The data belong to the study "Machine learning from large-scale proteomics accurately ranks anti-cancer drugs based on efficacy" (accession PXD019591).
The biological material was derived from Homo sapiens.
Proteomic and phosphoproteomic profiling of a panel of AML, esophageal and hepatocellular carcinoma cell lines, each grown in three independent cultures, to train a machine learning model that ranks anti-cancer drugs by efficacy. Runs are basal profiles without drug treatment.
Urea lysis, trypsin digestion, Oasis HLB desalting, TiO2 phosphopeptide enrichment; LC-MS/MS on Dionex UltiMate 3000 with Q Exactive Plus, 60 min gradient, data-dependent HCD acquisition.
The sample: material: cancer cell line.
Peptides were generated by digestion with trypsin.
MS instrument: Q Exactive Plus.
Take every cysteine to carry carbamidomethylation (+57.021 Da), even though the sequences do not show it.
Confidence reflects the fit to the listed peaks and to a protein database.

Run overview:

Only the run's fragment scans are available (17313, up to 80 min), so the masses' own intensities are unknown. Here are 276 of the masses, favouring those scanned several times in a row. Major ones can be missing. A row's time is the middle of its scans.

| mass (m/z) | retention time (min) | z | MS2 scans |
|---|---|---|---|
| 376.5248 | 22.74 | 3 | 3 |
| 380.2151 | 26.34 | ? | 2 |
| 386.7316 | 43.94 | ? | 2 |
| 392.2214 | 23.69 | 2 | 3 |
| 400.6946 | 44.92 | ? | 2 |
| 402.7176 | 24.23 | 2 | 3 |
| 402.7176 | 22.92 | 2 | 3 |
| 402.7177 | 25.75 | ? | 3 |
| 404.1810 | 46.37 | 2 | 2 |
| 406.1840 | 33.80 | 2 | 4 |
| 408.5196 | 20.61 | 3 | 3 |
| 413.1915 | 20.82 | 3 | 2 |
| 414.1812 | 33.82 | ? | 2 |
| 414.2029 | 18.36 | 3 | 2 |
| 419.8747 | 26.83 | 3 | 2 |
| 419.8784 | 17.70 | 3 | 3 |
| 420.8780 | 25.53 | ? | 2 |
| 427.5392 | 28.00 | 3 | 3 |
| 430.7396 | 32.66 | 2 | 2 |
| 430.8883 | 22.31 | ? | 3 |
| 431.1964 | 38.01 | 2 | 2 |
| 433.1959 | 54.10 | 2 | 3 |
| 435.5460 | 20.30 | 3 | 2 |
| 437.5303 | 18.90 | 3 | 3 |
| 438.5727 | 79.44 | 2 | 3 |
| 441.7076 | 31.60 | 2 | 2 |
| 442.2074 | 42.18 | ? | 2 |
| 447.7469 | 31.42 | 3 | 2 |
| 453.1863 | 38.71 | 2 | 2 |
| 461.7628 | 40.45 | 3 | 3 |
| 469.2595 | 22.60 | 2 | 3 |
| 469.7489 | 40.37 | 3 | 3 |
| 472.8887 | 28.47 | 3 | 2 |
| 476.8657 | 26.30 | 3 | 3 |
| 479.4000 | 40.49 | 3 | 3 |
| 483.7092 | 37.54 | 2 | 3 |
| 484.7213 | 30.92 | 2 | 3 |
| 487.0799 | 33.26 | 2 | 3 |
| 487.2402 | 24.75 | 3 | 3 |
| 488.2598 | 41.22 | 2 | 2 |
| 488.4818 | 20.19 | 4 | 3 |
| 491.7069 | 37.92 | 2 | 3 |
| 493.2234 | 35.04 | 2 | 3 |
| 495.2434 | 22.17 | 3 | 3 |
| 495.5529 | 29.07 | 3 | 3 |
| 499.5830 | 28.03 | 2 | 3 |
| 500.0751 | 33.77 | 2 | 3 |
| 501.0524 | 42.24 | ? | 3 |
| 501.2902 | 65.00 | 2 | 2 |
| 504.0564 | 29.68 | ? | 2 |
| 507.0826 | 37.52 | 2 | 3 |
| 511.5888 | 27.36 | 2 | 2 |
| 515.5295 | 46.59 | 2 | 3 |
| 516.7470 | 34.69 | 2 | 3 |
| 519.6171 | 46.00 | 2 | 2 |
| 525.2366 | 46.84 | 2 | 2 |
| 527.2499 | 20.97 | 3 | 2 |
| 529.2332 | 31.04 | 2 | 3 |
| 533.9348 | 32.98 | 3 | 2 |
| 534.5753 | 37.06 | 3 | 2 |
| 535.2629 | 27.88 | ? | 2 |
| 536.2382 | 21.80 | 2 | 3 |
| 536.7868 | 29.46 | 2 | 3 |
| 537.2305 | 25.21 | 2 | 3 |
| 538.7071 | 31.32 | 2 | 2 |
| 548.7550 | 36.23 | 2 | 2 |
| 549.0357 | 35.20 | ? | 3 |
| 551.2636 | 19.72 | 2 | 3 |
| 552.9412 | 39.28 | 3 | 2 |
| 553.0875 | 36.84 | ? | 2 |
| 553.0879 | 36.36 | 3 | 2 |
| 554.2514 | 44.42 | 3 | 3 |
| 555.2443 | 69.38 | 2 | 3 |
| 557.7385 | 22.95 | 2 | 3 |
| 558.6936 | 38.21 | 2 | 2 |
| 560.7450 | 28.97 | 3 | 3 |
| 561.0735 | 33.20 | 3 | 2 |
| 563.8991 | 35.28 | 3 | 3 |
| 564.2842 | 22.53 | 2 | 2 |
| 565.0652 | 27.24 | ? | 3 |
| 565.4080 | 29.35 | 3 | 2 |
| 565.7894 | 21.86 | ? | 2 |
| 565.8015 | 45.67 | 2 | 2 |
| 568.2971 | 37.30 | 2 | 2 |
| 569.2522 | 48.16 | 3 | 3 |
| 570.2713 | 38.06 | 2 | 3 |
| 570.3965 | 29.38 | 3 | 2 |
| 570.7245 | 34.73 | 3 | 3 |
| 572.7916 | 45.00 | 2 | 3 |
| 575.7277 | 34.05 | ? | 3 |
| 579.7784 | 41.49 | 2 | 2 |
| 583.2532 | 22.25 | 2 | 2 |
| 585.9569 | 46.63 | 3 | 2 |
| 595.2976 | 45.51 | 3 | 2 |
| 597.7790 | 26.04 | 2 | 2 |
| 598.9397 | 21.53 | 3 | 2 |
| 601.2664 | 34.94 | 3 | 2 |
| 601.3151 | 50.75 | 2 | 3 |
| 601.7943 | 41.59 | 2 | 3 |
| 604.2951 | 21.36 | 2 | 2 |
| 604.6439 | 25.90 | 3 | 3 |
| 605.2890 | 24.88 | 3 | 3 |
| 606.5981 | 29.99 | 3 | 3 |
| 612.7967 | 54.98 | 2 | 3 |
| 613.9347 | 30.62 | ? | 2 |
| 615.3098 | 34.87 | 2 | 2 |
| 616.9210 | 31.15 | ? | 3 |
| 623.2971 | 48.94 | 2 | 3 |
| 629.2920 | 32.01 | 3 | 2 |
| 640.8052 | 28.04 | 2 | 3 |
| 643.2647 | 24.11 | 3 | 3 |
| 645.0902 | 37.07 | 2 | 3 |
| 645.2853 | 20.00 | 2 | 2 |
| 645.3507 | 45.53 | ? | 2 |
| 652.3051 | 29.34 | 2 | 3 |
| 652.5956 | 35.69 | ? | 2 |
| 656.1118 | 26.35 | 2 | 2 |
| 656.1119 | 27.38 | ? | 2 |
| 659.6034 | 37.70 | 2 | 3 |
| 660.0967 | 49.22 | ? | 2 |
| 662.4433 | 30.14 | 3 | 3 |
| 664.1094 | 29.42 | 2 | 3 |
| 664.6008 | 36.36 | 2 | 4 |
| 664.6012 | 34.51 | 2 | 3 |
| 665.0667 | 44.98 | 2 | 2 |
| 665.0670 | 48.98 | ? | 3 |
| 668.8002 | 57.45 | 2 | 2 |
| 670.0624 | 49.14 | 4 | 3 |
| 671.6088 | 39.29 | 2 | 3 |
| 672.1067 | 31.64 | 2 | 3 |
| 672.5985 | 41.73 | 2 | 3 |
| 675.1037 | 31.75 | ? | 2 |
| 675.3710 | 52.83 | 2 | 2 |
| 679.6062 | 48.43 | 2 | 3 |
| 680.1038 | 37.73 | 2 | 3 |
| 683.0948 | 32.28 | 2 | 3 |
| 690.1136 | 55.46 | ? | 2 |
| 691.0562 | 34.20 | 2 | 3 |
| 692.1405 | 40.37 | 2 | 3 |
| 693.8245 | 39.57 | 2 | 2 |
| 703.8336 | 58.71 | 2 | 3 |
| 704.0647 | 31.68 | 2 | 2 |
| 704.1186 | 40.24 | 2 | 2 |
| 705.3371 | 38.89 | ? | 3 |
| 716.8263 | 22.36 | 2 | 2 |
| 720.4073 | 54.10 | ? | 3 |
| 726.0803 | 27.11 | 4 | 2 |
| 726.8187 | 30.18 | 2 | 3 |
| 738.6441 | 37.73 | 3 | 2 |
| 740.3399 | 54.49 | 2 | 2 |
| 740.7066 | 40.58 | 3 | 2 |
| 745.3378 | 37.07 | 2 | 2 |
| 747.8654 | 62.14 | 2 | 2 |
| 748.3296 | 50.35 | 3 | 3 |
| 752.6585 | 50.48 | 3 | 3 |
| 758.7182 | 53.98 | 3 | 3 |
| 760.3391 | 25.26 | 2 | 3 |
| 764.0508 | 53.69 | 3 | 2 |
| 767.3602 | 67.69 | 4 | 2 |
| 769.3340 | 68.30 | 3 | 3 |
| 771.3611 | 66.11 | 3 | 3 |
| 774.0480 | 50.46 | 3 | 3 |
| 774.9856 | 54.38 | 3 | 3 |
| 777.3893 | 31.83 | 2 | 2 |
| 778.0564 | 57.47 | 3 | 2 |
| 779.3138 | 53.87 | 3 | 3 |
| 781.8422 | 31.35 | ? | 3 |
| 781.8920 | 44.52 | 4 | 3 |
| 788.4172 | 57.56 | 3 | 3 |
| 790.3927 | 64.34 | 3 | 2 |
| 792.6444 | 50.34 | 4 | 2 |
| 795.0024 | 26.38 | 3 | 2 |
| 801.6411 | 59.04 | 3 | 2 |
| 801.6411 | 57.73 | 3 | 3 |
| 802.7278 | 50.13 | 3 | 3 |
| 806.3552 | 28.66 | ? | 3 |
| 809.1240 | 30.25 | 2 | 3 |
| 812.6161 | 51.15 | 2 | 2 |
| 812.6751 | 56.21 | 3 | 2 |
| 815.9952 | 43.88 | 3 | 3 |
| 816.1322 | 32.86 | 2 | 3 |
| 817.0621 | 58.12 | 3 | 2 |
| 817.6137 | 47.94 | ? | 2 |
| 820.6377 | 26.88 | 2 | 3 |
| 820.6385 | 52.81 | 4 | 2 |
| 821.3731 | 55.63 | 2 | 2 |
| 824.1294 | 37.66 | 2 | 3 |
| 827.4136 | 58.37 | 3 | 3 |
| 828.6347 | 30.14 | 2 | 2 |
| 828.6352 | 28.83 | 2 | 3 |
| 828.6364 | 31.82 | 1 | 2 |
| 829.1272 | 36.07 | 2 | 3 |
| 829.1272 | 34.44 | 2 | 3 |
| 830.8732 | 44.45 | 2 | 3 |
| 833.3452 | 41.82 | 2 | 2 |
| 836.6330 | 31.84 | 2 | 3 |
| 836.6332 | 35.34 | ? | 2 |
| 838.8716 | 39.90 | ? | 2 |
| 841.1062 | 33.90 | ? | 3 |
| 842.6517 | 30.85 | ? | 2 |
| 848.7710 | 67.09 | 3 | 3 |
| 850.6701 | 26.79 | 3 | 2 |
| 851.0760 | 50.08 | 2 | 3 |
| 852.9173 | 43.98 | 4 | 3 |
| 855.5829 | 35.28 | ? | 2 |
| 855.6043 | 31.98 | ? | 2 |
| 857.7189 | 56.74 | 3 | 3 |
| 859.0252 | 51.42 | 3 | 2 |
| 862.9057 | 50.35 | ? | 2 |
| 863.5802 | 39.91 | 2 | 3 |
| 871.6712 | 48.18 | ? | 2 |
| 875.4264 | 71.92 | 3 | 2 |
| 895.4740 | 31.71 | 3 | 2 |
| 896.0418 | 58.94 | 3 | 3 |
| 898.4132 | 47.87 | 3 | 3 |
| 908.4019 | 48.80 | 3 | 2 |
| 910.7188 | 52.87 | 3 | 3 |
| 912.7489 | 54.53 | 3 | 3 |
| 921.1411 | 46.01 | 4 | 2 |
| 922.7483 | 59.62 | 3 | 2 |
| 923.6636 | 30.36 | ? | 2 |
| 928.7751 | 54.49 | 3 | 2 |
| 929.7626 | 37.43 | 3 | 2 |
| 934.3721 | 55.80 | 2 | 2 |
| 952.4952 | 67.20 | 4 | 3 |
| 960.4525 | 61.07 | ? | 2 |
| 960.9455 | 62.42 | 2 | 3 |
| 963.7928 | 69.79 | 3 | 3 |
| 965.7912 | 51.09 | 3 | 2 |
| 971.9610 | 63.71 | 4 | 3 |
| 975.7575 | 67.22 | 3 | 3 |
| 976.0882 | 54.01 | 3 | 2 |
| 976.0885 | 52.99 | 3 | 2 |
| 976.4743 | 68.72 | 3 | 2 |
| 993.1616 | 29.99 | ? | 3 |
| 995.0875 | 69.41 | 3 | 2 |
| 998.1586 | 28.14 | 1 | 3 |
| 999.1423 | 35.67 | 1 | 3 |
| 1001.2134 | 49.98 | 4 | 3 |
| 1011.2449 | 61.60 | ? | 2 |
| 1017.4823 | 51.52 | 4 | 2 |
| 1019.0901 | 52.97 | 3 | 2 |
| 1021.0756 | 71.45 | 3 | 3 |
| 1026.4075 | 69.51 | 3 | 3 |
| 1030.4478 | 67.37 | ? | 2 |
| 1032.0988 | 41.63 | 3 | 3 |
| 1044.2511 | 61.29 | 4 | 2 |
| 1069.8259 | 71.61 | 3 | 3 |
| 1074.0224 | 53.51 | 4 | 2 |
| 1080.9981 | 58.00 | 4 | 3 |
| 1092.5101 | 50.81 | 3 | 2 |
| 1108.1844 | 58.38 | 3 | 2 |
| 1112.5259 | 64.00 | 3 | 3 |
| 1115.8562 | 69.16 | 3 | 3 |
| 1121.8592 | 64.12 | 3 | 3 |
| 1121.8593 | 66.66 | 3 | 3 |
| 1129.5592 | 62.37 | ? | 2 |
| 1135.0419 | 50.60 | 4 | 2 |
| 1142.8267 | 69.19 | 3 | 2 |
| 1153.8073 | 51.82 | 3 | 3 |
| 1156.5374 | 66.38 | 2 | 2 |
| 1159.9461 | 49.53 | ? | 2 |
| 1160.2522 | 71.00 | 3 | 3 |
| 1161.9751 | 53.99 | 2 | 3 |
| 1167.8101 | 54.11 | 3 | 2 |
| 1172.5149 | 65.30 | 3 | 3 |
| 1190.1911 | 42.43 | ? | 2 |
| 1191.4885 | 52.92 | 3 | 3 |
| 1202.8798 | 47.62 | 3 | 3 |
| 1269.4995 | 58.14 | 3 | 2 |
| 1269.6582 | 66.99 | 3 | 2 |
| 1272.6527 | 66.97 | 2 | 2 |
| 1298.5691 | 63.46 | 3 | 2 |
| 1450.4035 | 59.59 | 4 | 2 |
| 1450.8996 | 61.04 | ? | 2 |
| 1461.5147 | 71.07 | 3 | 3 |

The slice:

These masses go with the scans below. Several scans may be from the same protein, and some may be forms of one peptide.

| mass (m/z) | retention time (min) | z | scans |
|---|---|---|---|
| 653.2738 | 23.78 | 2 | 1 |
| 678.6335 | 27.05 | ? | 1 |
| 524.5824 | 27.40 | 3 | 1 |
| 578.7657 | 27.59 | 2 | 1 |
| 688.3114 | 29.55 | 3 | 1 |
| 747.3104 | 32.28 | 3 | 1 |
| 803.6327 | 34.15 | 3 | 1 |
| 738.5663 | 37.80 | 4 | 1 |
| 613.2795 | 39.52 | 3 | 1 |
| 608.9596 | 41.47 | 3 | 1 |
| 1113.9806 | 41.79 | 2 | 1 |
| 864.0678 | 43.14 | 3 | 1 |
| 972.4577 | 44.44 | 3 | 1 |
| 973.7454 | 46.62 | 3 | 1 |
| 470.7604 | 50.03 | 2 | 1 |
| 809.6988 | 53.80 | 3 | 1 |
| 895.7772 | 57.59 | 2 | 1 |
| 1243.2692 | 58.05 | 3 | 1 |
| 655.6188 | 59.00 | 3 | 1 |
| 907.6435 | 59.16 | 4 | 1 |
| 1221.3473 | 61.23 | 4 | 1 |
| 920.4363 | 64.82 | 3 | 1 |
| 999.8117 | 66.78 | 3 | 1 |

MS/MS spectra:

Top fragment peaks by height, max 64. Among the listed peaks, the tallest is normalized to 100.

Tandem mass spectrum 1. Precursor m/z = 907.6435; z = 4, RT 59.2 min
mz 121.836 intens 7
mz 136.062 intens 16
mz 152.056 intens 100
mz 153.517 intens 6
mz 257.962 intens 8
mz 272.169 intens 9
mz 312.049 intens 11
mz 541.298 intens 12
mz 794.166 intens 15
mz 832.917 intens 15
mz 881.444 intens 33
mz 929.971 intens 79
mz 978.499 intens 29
Annotation:
* 929.971 = y17(2+)
* 881.444 = y16(2+)
* 978.499 = y18(2+)
* 832.917 = y15(2+)
Top hit: AS(ph)PDSSSCGERS(ph)PPPPPPPPSDEALLHCVLEGK
Confidence: 20%
Other possibilities: ASPDS(ph)SSCGERS(ph)PPPPPPPPSDEALLHCVLEGK (confidence 5%); ASPDSS(ph)SCGERS(ph)PPPPPPPPSDEALLHCVLEGK (confidence 5%); ASPDSSS(ph)CGERS(ph)PPPPPPPPSDEALLHCVLEGK (confidence 5%)
The peaks do not settle the modification site.
From: Leucine zipper putative tumor suppressor 2 (LZTS2, Q9BRK4), if the peptide is right

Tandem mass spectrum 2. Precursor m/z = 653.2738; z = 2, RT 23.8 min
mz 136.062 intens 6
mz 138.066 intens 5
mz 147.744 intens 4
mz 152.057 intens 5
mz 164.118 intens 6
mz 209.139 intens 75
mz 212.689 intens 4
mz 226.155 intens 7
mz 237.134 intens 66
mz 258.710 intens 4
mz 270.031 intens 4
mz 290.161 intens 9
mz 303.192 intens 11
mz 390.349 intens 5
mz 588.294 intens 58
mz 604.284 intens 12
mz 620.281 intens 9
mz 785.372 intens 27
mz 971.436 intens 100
Annotation:
* 971.436 = y10-98
* 209.139 = a2
* 237.134 = b2
* 588.294 = y5
* 785.372 = y8-98
* 604.284 = precursor-98(2+)
* 290.161 = b3-18
* 620.281 = b7-98
Top hit: HVADAGS(ph)PGMQR
Confidence: 90%
From: Kinesin-like protein KIF1A (KIF1A, Q12756)

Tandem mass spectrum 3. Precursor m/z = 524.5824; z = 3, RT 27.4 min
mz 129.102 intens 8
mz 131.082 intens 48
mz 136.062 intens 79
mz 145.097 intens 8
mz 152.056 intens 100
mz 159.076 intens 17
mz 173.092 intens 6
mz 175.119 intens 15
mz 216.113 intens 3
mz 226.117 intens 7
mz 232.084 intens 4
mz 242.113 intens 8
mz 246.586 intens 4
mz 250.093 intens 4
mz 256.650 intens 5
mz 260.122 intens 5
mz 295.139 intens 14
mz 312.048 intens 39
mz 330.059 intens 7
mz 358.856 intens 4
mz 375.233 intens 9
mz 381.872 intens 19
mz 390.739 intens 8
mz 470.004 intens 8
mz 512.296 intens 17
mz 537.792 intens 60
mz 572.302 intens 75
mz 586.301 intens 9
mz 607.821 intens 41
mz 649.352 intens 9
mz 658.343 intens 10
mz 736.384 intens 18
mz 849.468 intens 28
Annotation:
* 572.302 = y10-98(2+)
* 537.792 = y9(2+)
* 131.082 = a2
* 607.821 = y11-98(2+)
* 849.468 = y7
* 736.384 = y6
* 512.296 = y4
* 159.076 = b2
* 175.119 = y1
* 658.343 = y12-98(2+)
* 649.352 = y5
* 375.233 = y3
* 242.113 = b3-18
* 145.097 = internal-AT-28
* 226.117 = internal-PQ
* 173.092 = internal-AT
* 256.650 = y4(2+)
* 260.122 = b3
Top hit: SATAS(ph)PQLSHHSLR
Confidence: 99%
From: a variant or close relative of Sorbin and SH3 domain-containing protein 1 (SORBS1, Q9BX66)

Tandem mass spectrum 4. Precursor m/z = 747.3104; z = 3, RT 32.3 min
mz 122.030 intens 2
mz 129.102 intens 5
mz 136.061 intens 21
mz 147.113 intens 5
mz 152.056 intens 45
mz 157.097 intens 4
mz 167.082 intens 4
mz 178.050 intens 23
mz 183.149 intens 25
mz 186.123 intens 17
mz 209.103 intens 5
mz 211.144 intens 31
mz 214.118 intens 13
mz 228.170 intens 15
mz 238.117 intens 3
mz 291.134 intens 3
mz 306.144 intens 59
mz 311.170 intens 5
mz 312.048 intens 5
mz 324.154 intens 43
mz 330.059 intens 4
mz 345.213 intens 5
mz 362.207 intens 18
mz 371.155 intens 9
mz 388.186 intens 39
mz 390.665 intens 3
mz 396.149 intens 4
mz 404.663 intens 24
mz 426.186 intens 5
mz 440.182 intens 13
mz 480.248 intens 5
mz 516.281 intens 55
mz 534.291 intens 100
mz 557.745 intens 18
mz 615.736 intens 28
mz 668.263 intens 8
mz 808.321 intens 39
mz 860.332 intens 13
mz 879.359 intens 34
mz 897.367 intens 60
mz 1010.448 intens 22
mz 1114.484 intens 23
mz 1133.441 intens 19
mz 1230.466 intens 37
Annotation:
* 897.367 = b9
* 808.321 = b8-18
* 1230.466 = y11
* 879.359 = b9-18
* 615.736 = y11(2+)
* 404.663 = b8-18(2+)
* 1010.448 = b10
* 440.182 = b9-18(2+)
* 860.332 = y7
* 371.155 = internal-PSAD
* 668.263 = b6
* 209.103 = b2
* 345.213 = y3
* 147.113 = y1
* 129.102 = y1-18
Top hit: AHSENEGTALPSADSCTS(ph)PTK
Confidence: 70%
Other possibilities: AHSENEGTALPSADSCT(ph)SPTK (confidence 10%); AHSENEGTALPSADS(ph)CTSPTK (confidence 5%)
The peaks do not settle the modification site.
From: Neuron navigator 3 (NAV3, Q8IVL0)

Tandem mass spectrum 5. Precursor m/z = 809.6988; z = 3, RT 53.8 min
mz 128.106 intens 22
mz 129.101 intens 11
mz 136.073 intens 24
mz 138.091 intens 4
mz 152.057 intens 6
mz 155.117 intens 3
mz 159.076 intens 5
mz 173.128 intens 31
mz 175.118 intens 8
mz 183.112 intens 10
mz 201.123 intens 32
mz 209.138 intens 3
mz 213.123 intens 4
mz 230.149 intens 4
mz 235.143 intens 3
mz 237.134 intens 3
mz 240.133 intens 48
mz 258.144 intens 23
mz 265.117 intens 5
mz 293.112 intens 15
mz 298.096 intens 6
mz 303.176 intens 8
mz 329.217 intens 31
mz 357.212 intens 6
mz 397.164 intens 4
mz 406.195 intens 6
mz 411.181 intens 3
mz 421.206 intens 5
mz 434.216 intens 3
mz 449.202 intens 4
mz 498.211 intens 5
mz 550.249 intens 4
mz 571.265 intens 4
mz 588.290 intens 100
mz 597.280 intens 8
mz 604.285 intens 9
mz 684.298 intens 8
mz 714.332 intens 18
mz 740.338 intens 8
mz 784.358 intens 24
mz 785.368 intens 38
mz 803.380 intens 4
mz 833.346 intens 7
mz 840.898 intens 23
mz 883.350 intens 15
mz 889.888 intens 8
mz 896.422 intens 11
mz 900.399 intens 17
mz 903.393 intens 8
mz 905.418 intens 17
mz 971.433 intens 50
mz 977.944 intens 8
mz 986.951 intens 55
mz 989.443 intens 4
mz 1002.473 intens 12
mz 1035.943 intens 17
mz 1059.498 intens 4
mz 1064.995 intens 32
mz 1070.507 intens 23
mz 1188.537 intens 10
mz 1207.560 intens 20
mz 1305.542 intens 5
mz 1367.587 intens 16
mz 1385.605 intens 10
Annotation:
* 588.290 = y5
* 986.951 = y18-98(2+)
* 971.433 = y10-98
* 240.133 = b3-18
* 785.368 = y8-98
* 201.123 = b2
* 1064.995 = y20-98(2+)
* 173.128 = a2
* 329.217 = a4
* 784.358 = y15-98(2+)
* 136.073 = immonium Y
* 258.144 = b3
* 1070.507 = y11-98
* 840.898 = y16-98(2+)
* 1207.560 = y12-98
* 714.332 = y7-98
* 905.418 = y17-98(2+)
* 900.399 = y9-98
* 1035.943 = y18(2+)
* 1367.587 = y13-98
* 293.112 = internal-YE
* 883.350 = y8
* 183.112 = b2-18
* 604.285 = y12-98(2+)
* 889.888 = y16(2+)
* 303.176 = y2
* 175.118 = y1
* 684.298 = y13-98(2+)
* 833.346 = y15(2+)
* 357.212 = b4
* 406.195 = internal-YEL
* 298.096 = internal-CH
* 159.076 = internal-TG
* 1305.542 = y12
* 265.117 = internal-YE-28
* 421.206 = internal-TGVY
* 498.211 = internal-SLCH
* 230.149 = a3
* 397.164 = internal-CHV
* 449.202 = internal-GVYE
* 571.265 = y5-17
* 434.216 = y3
* 237.134 = internal-HV
* 209.138 = internal-HV-28
* 411.181 = internal-LCH
Top hit: VTGVYELSLCHVADAGS(ph)PGMQR
Confidence: 99%
From: Kinesin-like protein KIF1A (KIF1A, Q12756)

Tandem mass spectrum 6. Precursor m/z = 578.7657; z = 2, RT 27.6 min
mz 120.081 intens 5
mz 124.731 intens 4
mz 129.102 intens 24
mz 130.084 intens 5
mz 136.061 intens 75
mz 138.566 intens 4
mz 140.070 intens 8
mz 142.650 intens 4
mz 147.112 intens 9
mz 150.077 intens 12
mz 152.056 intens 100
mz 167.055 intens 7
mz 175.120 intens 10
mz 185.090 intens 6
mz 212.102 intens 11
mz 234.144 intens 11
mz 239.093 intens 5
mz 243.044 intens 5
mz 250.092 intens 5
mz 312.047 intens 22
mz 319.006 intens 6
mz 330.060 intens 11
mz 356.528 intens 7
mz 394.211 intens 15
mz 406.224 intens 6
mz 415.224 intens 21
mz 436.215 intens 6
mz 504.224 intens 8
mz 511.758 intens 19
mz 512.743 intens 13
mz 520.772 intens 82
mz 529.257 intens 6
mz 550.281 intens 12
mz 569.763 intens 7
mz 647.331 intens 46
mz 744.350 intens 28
Annotation:
* 647.331 = y7
* 129.102 = y1-18
* 415.224 = y9-98(2+)
* 550.281 = y6
* 234.144 = y2
* 212.102 = b2-18
* 147.112 = y1
* 569.763 = precursor-18(2+)
* 406.224 = y4
* 130.084 = y1-17
Top hit: QTIS(ph)PGSTASK
Confidence: 95%
From: Neuron navigator 3 (NAV3, Q8IVL0)

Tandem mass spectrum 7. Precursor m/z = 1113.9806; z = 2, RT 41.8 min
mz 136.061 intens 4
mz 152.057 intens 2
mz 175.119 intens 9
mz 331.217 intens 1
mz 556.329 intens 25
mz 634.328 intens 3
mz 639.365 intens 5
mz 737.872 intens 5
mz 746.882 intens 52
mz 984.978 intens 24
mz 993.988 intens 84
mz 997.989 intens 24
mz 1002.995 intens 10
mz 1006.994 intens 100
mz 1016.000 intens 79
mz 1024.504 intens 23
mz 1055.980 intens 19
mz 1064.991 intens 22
Annotation:
* 746.882 = y13-98(2+)
* 556.329 = y4
* 1064.991 = precursor-98(2+)
* 175.119 = y1
* 639.365 = y5-98
* 634.328 = y11-98(2+)
* 331.217 = y2
Top hit: (pyro)-QGSITS(ph)PQANEQSVT(ph)PQRR
Confidence: 65%
Other possibilities: (pyro)-QGS(ph)ITSPQANEQSVT(ph)PQRR (confidence 10%); (pyro)-QGSITS(ph)PQANEQS(ph)VTPQRR (confidence 10%)
The peaks do not settle the modification site.
From: Serine/arginine repetitive matrix protein 2 (SRRM2, Q9UQ35)

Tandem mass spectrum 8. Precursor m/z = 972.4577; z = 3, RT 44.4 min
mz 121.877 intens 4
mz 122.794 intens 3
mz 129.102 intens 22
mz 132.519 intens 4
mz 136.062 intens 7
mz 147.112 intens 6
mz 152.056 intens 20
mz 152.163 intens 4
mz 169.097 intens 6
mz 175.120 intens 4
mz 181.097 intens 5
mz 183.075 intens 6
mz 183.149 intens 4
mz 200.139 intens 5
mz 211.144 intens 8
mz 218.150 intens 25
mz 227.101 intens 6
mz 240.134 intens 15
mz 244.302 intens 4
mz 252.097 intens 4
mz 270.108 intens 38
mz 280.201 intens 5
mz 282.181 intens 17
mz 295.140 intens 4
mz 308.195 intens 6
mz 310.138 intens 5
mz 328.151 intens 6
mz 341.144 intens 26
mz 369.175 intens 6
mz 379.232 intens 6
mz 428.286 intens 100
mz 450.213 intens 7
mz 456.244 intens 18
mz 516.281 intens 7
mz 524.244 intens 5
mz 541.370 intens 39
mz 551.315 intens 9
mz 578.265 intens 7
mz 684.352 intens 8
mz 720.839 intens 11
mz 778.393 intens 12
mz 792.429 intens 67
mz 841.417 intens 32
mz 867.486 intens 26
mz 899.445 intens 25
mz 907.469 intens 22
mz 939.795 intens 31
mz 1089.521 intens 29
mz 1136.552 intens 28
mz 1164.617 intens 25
Annotation:
* 428.286 = y4
* 792.429 = y15-98(2+)
* 541.370 = y5
* 841.417 = y15(2+)
* 939.795 = precursor-98(3+)
* 1136.552 = b11-98
* 341.144 = internal-EPN
* 867.486 = y8
* 899.445 = b8
* 1164.617 = y11
* 218.150 = y2
* 129.102 = y1-18
* 456.244 = b4
* 282.181 = internal-PIA
* 551.315 = b5-18
* 211.144 = internal-IP
* 684.352 = b6
* 147.112 = y1
* 169.097 = internal-PA
* 227.101 = internal-PE
* 328.151 = b3
* 181.097 = b2-18
* 310.138 = b3-18
* 200.139 = y2-18
* 183.149 = internal-IP-28
Top hit: TPEKLDNTPAS(ph)PPRS(ph)PAEPNDIPIAK
Confidence: 90%
From: Transforming acidic coiled-coil-containing protein 2 (TACC2, O95359)

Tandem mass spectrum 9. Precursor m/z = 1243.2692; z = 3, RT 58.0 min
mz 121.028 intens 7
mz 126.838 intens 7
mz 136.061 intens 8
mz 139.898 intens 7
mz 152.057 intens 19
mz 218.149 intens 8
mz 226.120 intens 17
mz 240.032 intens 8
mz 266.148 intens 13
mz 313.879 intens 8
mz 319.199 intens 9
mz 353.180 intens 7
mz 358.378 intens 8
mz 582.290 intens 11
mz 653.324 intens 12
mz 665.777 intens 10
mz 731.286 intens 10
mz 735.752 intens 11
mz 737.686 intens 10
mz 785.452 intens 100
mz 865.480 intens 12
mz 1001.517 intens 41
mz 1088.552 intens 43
Annotation:
* 785.452 = y7
* 1088.552 = y10
* 1001.517 = y9
* 226.120 = internal-PQ
* 266.148 = internal-PPA
* 865.480 = b10
* 319.199 = y3
* 218.149 = y2
* 353.180 = internal-SPPA
Top hit: LVSPPASAAASSPSSSPS(ph)PQPVSELDLSSEPQQLTAK
Confidence: 15%
Other possibilities: LVSPPASAAASSPSSS(ph)PSPQPVSELDLSSEPQQLTAK (confidence 15%); LVSPPASAAASS(ph)PSSSPSPQPVSELDLSSEPQQLTAK (confidence 10%); LVSPPASAAASSPSSSPSPQPVS(ph)ELDLSSEPQQLTAK (confidence 5%)
The peaks do not settle the modification site.
From: Isoform 3 of Protein LSM14 homolog B (LSM14B, Q9BX40-3) (or a close relative), if the peptide is right

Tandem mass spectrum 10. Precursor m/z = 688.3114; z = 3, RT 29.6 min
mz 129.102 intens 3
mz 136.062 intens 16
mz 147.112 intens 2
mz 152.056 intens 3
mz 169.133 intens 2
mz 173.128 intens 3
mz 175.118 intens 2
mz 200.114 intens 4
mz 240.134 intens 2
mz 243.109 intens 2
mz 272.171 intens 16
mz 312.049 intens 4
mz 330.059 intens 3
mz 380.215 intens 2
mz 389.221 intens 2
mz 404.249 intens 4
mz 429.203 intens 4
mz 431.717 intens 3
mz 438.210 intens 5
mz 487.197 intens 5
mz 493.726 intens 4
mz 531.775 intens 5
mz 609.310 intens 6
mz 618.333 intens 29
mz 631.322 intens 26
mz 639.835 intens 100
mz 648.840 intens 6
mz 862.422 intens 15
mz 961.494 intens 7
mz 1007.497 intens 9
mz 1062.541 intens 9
Annotation:
* 862.422 = y7
* 1062.541 = y9
* 961.494 = y8
* 531.775 = y9(2+)
* 404.249 = y3
* 129.102 = y1-18
* 431.717 = y7(2+)
* 147.112 = y1
* 240.134 = b3-98
Top hit: IGS(ph)GRSS(ph)PVTVNQTDKEK
Confidence: 50%
Other possibilities: IGSGRS(ph)S(ph)PVTVNQTDKEK (confidence 25%); IGS(ph)GRS(ph)SPVTVNQTDKEK (confidence 15%)
The peaks do not settle the modification site.
From: Neuron navigator 3 (NAV3, Q8IVL0)

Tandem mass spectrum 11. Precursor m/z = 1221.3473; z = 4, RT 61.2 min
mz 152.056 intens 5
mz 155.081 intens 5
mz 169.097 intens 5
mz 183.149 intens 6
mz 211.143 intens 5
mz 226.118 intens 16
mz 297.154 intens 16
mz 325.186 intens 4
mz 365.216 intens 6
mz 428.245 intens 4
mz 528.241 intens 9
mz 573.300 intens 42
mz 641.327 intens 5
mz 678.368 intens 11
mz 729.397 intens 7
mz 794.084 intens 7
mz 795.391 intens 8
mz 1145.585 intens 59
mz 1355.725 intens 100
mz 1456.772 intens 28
Annotation: no ion series assigned
Top hit: no peptide assigned

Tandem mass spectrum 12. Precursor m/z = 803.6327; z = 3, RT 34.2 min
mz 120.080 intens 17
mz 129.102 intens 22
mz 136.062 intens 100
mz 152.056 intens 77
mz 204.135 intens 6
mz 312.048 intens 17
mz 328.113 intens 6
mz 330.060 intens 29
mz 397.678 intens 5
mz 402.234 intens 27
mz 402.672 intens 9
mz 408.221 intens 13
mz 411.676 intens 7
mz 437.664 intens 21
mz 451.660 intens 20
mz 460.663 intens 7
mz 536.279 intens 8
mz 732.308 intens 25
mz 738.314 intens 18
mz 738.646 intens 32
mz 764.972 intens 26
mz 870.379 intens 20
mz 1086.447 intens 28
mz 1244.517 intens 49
Annotation:
* 1244.517 = y12
* 1086.447 = y10
* 129.102 = y1-18
* 870.379 = y8
* 120.080 = immonium F
* 408.221 = y4
* 536.279 = y5
* 460.663 = b8-98(2+)
Top hit: RS(ph)STSS(ph)DHFSASECSSQGGFK
Confidence: 10%
Other possibilities: RSS(ph)TSS(ph)DHFSASECSSQGGFK (confidence 10%); RSSTS(ph)S(ph)DHFSASECSSQGGFK (confidence 10%); RS(ph)STS(ph)SDHFSASECSSQGGFK (confidence 10%)
The peaks do not settle the modification site.
From: Protocadherin-9 (PCDH9, Q9HC56), if the peptide is right

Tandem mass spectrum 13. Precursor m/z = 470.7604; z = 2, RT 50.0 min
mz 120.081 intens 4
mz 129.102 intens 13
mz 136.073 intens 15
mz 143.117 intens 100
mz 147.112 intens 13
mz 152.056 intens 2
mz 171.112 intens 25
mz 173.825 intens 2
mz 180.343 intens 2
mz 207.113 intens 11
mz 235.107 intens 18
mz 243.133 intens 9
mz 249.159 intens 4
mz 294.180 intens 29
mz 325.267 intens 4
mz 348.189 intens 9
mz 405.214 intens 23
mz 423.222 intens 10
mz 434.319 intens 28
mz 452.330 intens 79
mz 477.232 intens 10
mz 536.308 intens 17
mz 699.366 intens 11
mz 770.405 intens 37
Annotation:
* 143.117 = a2
* 770.405 = y6
* 294.180 = y2
* 171.112 = b2
* 405.214 = b4
* 235.107 = internal-AY
* 536.308 = y4
* 136.073 = immonium Y
* 129.102 = y1-18
* 147.112 = y1
* 699.366 = y5
* 207.113 = internal-AY-28
* 423.222 = y3
* 477.232 = internal-AYIE
* 243.133 = internal-IE
* 348.189 = internal-IAY
* 120.081 = immonium F
Top hit: GIAYIEFK
Confidence: 99%
From: Nucleolin (NCL, P19338)

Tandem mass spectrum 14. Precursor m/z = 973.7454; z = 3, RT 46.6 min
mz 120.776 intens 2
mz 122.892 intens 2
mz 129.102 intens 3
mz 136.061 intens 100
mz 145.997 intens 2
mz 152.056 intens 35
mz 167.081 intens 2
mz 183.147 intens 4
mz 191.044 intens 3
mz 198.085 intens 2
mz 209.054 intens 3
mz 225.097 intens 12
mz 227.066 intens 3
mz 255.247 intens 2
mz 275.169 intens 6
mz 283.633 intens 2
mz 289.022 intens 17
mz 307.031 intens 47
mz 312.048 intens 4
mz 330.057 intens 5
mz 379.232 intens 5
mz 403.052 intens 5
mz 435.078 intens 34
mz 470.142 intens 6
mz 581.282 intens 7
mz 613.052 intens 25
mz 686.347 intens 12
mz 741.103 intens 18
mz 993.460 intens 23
Annotation:
* 993.460 = y11
* 225.097 = b2
* 686.347 = y15-98(2+)
* 581.282 = y13-98(2+)
* 275.169 = y3
* 129.102 = y1-18
* 198.085 = b4-18(2+)
Top hit: SHSTGGLQDTGNQS(ph)PLVS(ph)PSAMSSSAAGK
Confidence: 30%
Other possibilities: SHS(ph)TGGLQDTGNQSPLVS(ph)PSAMSSSAAGK (confidence 10%); SHST(ph)GGLQDTGNQSPLVS(ph)PSAMSSSAAGK (confidence 5%)
The peaks do not settle the modification site.
From: Neuron navigator 3 (NAV3, Q8IVL0), if the peptide is right

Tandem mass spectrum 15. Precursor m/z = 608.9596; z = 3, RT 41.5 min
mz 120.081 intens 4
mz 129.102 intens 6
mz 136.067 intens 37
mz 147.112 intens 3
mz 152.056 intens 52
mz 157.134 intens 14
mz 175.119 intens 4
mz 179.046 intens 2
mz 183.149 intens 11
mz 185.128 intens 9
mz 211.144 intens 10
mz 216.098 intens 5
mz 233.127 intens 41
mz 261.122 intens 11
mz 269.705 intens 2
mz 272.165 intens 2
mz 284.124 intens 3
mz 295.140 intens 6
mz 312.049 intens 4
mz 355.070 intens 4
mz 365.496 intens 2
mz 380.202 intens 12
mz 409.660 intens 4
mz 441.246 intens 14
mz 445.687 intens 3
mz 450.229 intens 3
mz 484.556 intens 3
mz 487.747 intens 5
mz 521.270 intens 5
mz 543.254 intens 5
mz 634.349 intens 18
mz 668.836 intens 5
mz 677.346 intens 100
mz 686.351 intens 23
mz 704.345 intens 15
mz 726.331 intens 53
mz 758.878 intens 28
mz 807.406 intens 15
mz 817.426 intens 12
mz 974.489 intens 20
Annotation:
* 677.346 = y13-98(2+)
* 726.331 = y13(2+)
* 233.127 = internal-PY-28
* 758.878 = y14-98(2+)
* 974.489 = y9
* 634.349 = y6
* 807.406 = y15-98(2+)
* 157.134 = internal-LA-28
* 183.149 = a2
* 261.122 = internal-PY
* 211.144 = b2
* 185.128 = internal-LA
* 521.270 = y5
* 487.747 = y9(2+)
* 175.119 = y1
* 450.229 = y4
* 484.556 = y13(3+)
Top hit: IPYPGRS(ph)PQDLASTSR
Confidence: 99%
From: Chromobox protein homolog 8 (CBX8, Q9HC52)

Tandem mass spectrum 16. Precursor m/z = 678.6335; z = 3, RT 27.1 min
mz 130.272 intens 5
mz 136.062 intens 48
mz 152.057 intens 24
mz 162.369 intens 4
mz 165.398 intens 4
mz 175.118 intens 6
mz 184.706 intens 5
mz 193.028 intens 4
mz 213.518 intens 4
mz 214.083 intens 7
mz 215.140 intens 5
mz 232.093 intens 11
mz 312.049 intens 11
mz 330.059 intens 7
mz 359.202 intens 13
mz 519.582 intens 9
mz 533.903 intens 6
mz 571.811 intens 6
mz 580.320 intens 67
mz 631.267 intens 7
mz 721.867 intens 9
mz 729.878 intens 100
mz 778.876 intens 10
Annotation:
* 729.878 = y14-98(2+)
* 359.202 = y3
* 232.093 = b3
* 778.876 = y14(2+)
* 214.083 = b3-18
* 175.118 = y1
Top hit: SGSMDPSGAHPSVRQT(ph)PSR
Confidence: 30%
Other possibilities: SGSMDPSGAHPS(ph)VRQTPSR (confidence 15%); SGSMDPS(ph)GAHPSVRQTPSR (confidence 15%)
The peaks do not settle the modification site.
From: KH domain-containing, RNA-binding, signal transduction-associated protein 1 (KHDRBS1, Q07666), if the peptide is right

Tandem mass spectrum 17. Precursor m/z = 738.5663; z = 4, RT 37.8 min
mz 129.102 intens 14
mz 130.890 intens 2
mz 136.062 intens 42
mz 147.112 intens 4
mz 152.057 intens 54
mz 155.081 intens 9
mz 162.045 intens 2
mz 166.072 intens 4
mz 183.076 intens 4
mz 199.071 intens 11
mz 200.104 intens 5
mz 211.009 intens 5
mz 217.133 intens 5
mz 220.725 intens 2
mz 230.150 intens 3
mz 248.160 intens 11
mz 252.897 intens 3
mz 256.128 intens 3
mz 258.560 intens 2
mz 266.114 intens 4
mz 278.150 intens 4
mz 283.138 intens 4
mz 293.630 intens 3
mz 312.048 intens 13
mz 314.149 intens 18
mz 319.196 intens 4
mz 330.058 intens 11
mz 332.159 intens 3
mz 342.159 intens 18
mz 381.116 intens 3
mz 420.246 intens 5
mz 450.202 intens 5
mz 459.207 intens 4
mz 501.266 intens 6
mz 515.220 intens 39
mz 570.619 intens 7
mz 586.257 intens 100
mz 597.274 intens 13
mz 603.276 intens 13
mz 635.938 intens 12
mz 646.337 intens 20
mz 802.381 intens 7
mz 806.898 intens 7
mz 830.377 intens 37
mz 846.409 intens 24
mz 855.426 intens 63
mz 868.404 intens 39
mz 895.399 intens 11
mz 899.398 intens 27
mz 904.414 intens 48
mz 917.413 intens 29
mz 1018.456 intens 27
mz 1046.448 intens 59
Annotation:
* 586.257 = b6
* 1046.448 = b10
* 904.414 = y17-98(2+)
* 515.220 = b5
* 830.377 = b8
* 917.413 = b9
* 1018.456 = a10
* 899.398 = b9-18
* 646.337 = y6
* 314.149 = internal-PFS-18
* 342.159 = b7(2+)
* 129.102 = y1-18
* 635.938 = y17(3+)
* 248.160 = y2
* 155.081 = internal-PG
* 802.381 = y8-98
* 450.202 = b9-18(2+)
* 420.246 = y4
* 319.196 = y3
* 459.207 = b9(2+)
* 147.112 = y1
* 256.128 = internal-PGT
* 230.150 = y2-18
* 332.159 = internal-PFS
* 293.630 = b6(2+)
Top hit: RGEGDAPFSEPGTTS(ph)TQRPSS(ph)PETATK
Confidence: 20%
Other possibilities: RGEGDAPFSEPGT(ph)TSTQRPSS(ph)PETATK (confidence 15%); RGEGDAPFSEPGTT(ph)STQRPSS(ph)PETATK (confidence 15%); RGEGDAPFSEPGTTSTQRPS(ph)S(ph)PETATK (confidence 15%)
The peaks do not settle the modification site.
From: Serine/arginine repetitive matrix protein 2 (SRRM2, Q9UQ35), if the peptide is right

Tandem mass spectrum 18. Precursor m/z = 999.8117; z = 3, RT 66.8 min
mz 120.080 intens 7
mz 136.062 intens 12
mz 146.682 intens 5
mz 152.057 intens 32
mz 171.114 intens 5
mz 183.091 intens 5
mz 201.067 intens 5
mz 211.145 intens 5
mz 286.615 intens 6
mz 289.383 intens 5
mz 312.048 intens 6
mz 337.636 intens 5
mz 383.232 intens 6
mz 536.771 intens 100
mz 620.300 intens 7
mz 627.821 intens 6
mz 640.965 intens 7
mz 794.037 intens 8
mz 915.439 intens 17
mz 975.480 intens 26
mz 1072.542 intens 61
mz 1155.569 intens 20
Annotation:
* 536.771 = y10(2+)
* 1072.542 = y10
* 975.480 = y9
* 1155.569 = y11-98
* 915.439 = b9
* 120.080 = immonium F
* 627.821 = y12-98(2+)
* 383.232 = b4
* 211.145 = b2
Top hit: LPTAPFGCAPGTSFLQVT(ph)PPTSQNTTAR
Confidence: 80%
Other possibilities: LPTAPFGCAPGTS(ph)FLQVTPPTSQNTTAR (confidence 5%)
The peaks do not settle the modification site.
From: Zinc finger protein 280C (ZNF280C, Q8ND82)

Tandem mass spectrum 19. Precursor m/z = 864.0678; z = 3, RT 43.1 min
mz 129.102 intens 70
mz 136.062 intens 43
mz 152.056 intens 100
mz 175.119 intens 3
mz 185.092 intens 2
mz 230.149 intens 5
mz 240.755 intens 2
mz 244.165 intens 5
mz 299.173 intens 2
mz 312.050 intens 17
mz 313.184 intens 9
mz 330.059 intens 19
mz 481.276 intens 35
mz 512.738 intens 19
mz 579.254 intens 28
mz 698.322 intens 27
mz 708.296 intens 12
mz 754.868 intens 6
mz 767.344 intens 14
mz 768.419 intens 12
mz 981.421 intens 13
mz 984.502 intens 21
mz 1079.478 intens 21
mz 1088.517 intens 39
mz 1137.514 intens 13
Annotation:
* 129.102 = y1-18
* 1088.517 = y21-98(2+)
* 481.276 = y5-98
* 579.254 = y5
* 698.322 = b13(2+)
* 984.502 = y10-98
* 512.738 = b10(2+)
* 981.421 = y9
* 1137.514 = y21(2+)
* 768.419 = y8-98
* 313.184 = y3-98
* 754.868 = b14(2+)
* 244.165 = y2
* 230.149 = internal-TK
* 299.173 = b3-18
* 185.092 = internal-PS
Top hit: STKPPSSHSDIEELTDSSLPAS(ph)PK
Confidence: 90%
From: Neuron navigator 3 (NAV3, Q8IVL0)

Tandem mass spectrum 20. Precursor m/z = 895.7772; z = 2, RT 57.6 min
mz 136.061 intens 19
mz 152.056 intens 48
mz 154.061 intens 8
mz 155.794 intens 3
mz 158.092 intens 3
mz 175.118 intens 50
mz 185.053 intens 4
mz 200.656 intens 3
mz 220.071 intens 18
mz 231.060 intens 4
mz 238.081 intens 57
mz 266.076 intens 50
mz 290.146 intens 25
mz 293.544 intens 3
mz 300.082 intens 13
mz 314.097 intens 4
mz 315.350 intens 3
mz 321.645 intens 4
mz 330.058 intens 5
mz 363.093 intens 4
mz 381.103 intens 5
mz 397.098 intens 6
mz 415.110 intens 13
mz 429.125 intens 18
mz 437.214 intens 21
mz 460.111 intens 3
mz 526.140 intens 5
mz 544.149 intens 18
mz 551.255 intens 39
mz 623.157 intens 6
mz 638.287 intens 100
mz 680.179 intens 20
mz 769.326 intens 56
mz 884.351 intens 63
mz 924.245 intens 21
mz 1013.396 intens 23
Annotation: no ion series assigned
Top hit: no confident match

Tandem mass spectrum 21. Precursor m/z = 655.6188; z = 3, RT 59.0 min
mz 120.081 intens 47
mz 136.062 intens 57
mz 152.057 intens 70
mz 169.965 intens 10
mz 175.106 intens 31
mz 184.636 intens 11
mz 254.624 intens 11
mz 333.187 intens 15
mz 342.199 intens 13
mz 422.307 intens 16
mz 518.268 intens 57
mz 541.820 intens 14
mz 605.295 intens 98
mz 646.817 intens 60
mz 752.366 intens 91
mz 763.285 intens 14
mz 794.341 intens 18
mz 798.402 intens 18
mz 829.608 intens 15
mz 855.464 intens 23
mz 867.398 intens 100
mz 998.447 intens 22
Annotation:
* 867.398 = y8
* 605.295 = y6
* 752.366 = y7
* 518.268 = y5
* 120.081 = immonium F
* 998.447 = y9
* 798.402 = b8-98
* 333.187 = y3
Top hit: S(ph)VSENSLVAMDFSGQTGR
Confidence: 45%
Other possibilities: SVSENS(ph)LVAMDFSGQTGR (confidence 25%); SVS(ph)ENSLVAMDFSGQTGR (confidence 20%)
The peaks do not settle the modification site.
From: Growth factor receptor-bound protein 10 (GRB10, Q13322)

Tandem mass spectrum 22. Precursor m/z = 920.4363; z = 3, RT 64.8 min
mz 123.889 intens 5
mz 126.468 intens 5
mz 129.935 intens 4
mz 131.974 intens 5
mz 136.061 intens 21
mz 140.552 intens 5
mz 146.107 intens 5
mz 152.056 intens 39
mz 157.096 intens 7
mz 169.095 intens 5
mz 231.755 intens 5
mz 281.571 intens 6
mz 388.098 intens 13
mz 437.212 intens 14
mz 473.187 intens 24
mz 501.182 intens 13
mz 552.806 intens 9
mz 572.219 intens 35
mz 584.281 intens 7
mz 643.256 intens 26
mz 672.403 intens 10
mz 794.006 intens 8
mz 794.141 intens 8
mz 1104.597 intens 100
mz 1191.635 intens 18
Annotation:
* 1104.597 = y10
* 1191.635 = y11
* 672.403 = y6
* 552.806 = y10(2+)
Top hit: GNSSS(ph)PAPAASITSM(ox)LSPSFTPTSVIR
Confidence: 30%
Other possibilities: GNSS(ph)SPAPAASITSM(ox)LSPSFTPTSVIR (confidence 5%); GNS(ph)SSPAPAASITSM(ox)LSPSFTPTSVIR (confidence 5%); GNSSSPAPAAS(ph)ITSM(ox)LSPSFTPTSVIR (confidence 5%)
The peaks do not settle the modification site.
From: Eukaryotic translation initiation factor 4E transporter (EIF4ENIF1, Q9NRA8), if the peptide is right

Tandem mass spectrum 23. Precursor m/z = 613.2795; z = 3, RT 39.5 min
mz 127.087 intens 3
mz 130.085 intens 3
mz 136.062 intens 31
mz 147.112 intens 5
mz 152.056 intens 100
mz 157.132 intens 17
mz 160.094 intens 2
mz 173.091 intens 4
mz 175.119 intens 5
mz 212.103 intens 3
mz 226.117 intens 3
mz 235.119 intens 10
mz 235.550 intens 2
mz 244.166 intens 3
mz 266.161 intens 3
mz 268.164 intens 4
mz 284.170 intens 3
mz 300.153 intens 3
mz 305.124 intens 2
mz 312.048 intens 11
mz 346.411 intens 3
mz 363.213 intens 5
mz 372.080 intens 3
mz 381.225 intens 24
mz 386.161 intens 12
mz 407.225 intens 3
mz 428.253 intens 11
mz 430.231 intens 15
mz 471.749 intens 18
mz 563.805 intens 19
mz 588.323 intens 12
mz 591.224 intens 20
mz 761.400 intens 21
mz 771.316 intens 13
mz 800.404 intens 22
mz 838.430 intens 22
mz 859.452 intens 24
Annotation:
* 381.225 = y3
* 838.430 = y8
* 591.224 = b5-98
* 363.213 = y3-18
* 147.112 = y1
* 284.170 = y2
* 266.161 = y2-18
* 130.085 = y1-17
Top hit: TRS(ph)PS(ph)PTLGESLAPHK
Confidence: 60%
Other possibilities: T(ph)RSPS(ph)PTLGESLAPHK (confidence 10%); T(ph)RS(ph)PSPTLGESLAPHK (confidence 5%)
The peaks do not settle the modification site.
From: Pleckstrin homology-like domain family B member 1 (PHLDB1, Q86UU1), if the peptide is right

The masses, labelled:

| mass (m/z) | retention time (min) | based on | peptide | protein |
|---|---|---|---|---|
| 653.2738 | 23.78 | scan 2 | HVADAGS(ph)PGMQR | KIF1A |
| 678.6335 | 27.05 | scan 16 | SGSMDPSGAHPSVRQT(ph)PSR (only a guess) | KHDRBS1, if the peptide is right |
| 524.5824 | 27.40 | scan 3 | SATAS(ph)PQLSHHSLR | a variant or close relative of SORBS1 |
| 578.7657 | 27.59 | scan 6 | QTIS(ph)PGSTASK | NAV3 |
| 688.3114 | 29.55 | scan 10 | IGS(ph)GRSS(ph)PVTVNQTDKEK (site uncertain) | NAV3 |
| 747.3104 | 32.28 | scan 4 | AHSENEGTALPSADSCTS(ph)PTK (site uncertain) | NAV3 |
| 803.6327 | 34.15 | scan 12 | RS(ph)STSS(ph)DHFSASECSSQGGFK (only a guess) | PCDH9, if the peptide is right |
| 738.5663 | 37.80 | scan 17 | RGEGDAPFSEPGTTS(ph)TQRPSS(ph)PETATK (only a guess) | SRRM2, if the peptide is right |
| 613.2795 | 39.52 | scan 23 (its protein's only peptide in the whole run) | TRS(ph)PS(ph)PTLGESLAPHK (uncertain) | PHLDB1, if the peptide is right (rests on one peptide) |
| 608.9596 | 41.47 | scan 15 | IPYPGRS(ph)PQDLASTSR | CBX8 |
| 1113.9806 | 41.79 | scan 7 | (pyro)-QGSITS(ph)PQANEQSVT(ph)PQRR (site uncertain) | SRRM2 |
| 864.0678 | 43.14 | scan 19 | STKPPSSHSDIEELTDSSLPAS(ph)PK | NAV3 |
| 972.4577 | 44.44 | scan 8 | TPEKLDNTPAS(ph)PPRS(ph)PAEPNDIPIAK | TACC2 |
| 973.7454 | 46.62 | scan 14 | SHSTGGLQDTGNQS(ph)PLVS(ph)PSAMSSSAAGK (only a guess) | NAV3, if the peptide is right |
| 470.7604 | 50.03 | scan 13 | GIAYIEFK | NCL |
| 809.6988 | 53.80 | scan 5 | VTGVYELSLCHVADAGS(ph)PGMQR | KIF1A |
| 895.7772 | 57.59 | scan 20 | unassigned | - |
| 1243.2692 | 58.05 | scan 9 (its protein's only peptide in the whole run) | LVSPPASAAASSPSSSPS(ph)PQPVSELDLSSEPQQLTAK (only a guess) | LSM14B (or a close relative), if the peptide is right (rests on one peptide) |
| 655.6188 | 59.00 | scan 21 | S(ph)VSENSLVAMDFSGQTGR (site uncertain) | GRB10 |
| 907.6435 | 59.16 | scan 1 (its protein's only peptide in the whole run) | AS(ph)PDSSSCGERS(ph)PPPPPPPPSDEALLHCVLEGK (only a guess) | LZTS2, if the peptide is right (rests on one peptide) |
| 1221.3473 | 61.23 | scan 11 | unassigned | - |
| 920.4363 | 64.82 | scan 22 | GNSSS(ph)PAPAASITSM(ox)LSPSFTPTSVIR (only a guess) | EIF4ENIF1, if the peptide is right |
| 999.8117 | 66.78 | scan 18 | LPTAPFGCAPGTSFLQVT(ph)PPTSQNTTAR (site uncertain) | ZNF280C |

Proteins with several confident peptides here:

- Scans 2 and 5: 2 peptides of Kinesin-like protein KIF1A (KIF1A, Q12756). These scans cover residues 1321-1342 of its 1690 residues.
- Scans 4, 6, 10 and 19: 4 peptides of Neuron navigator 3 (NAV3, Q8IVL0). These scans cover residues 539-549, 637-657, 1184-1201 and 1722-1745 of its 2385 residues. Scan 14 may belong here too.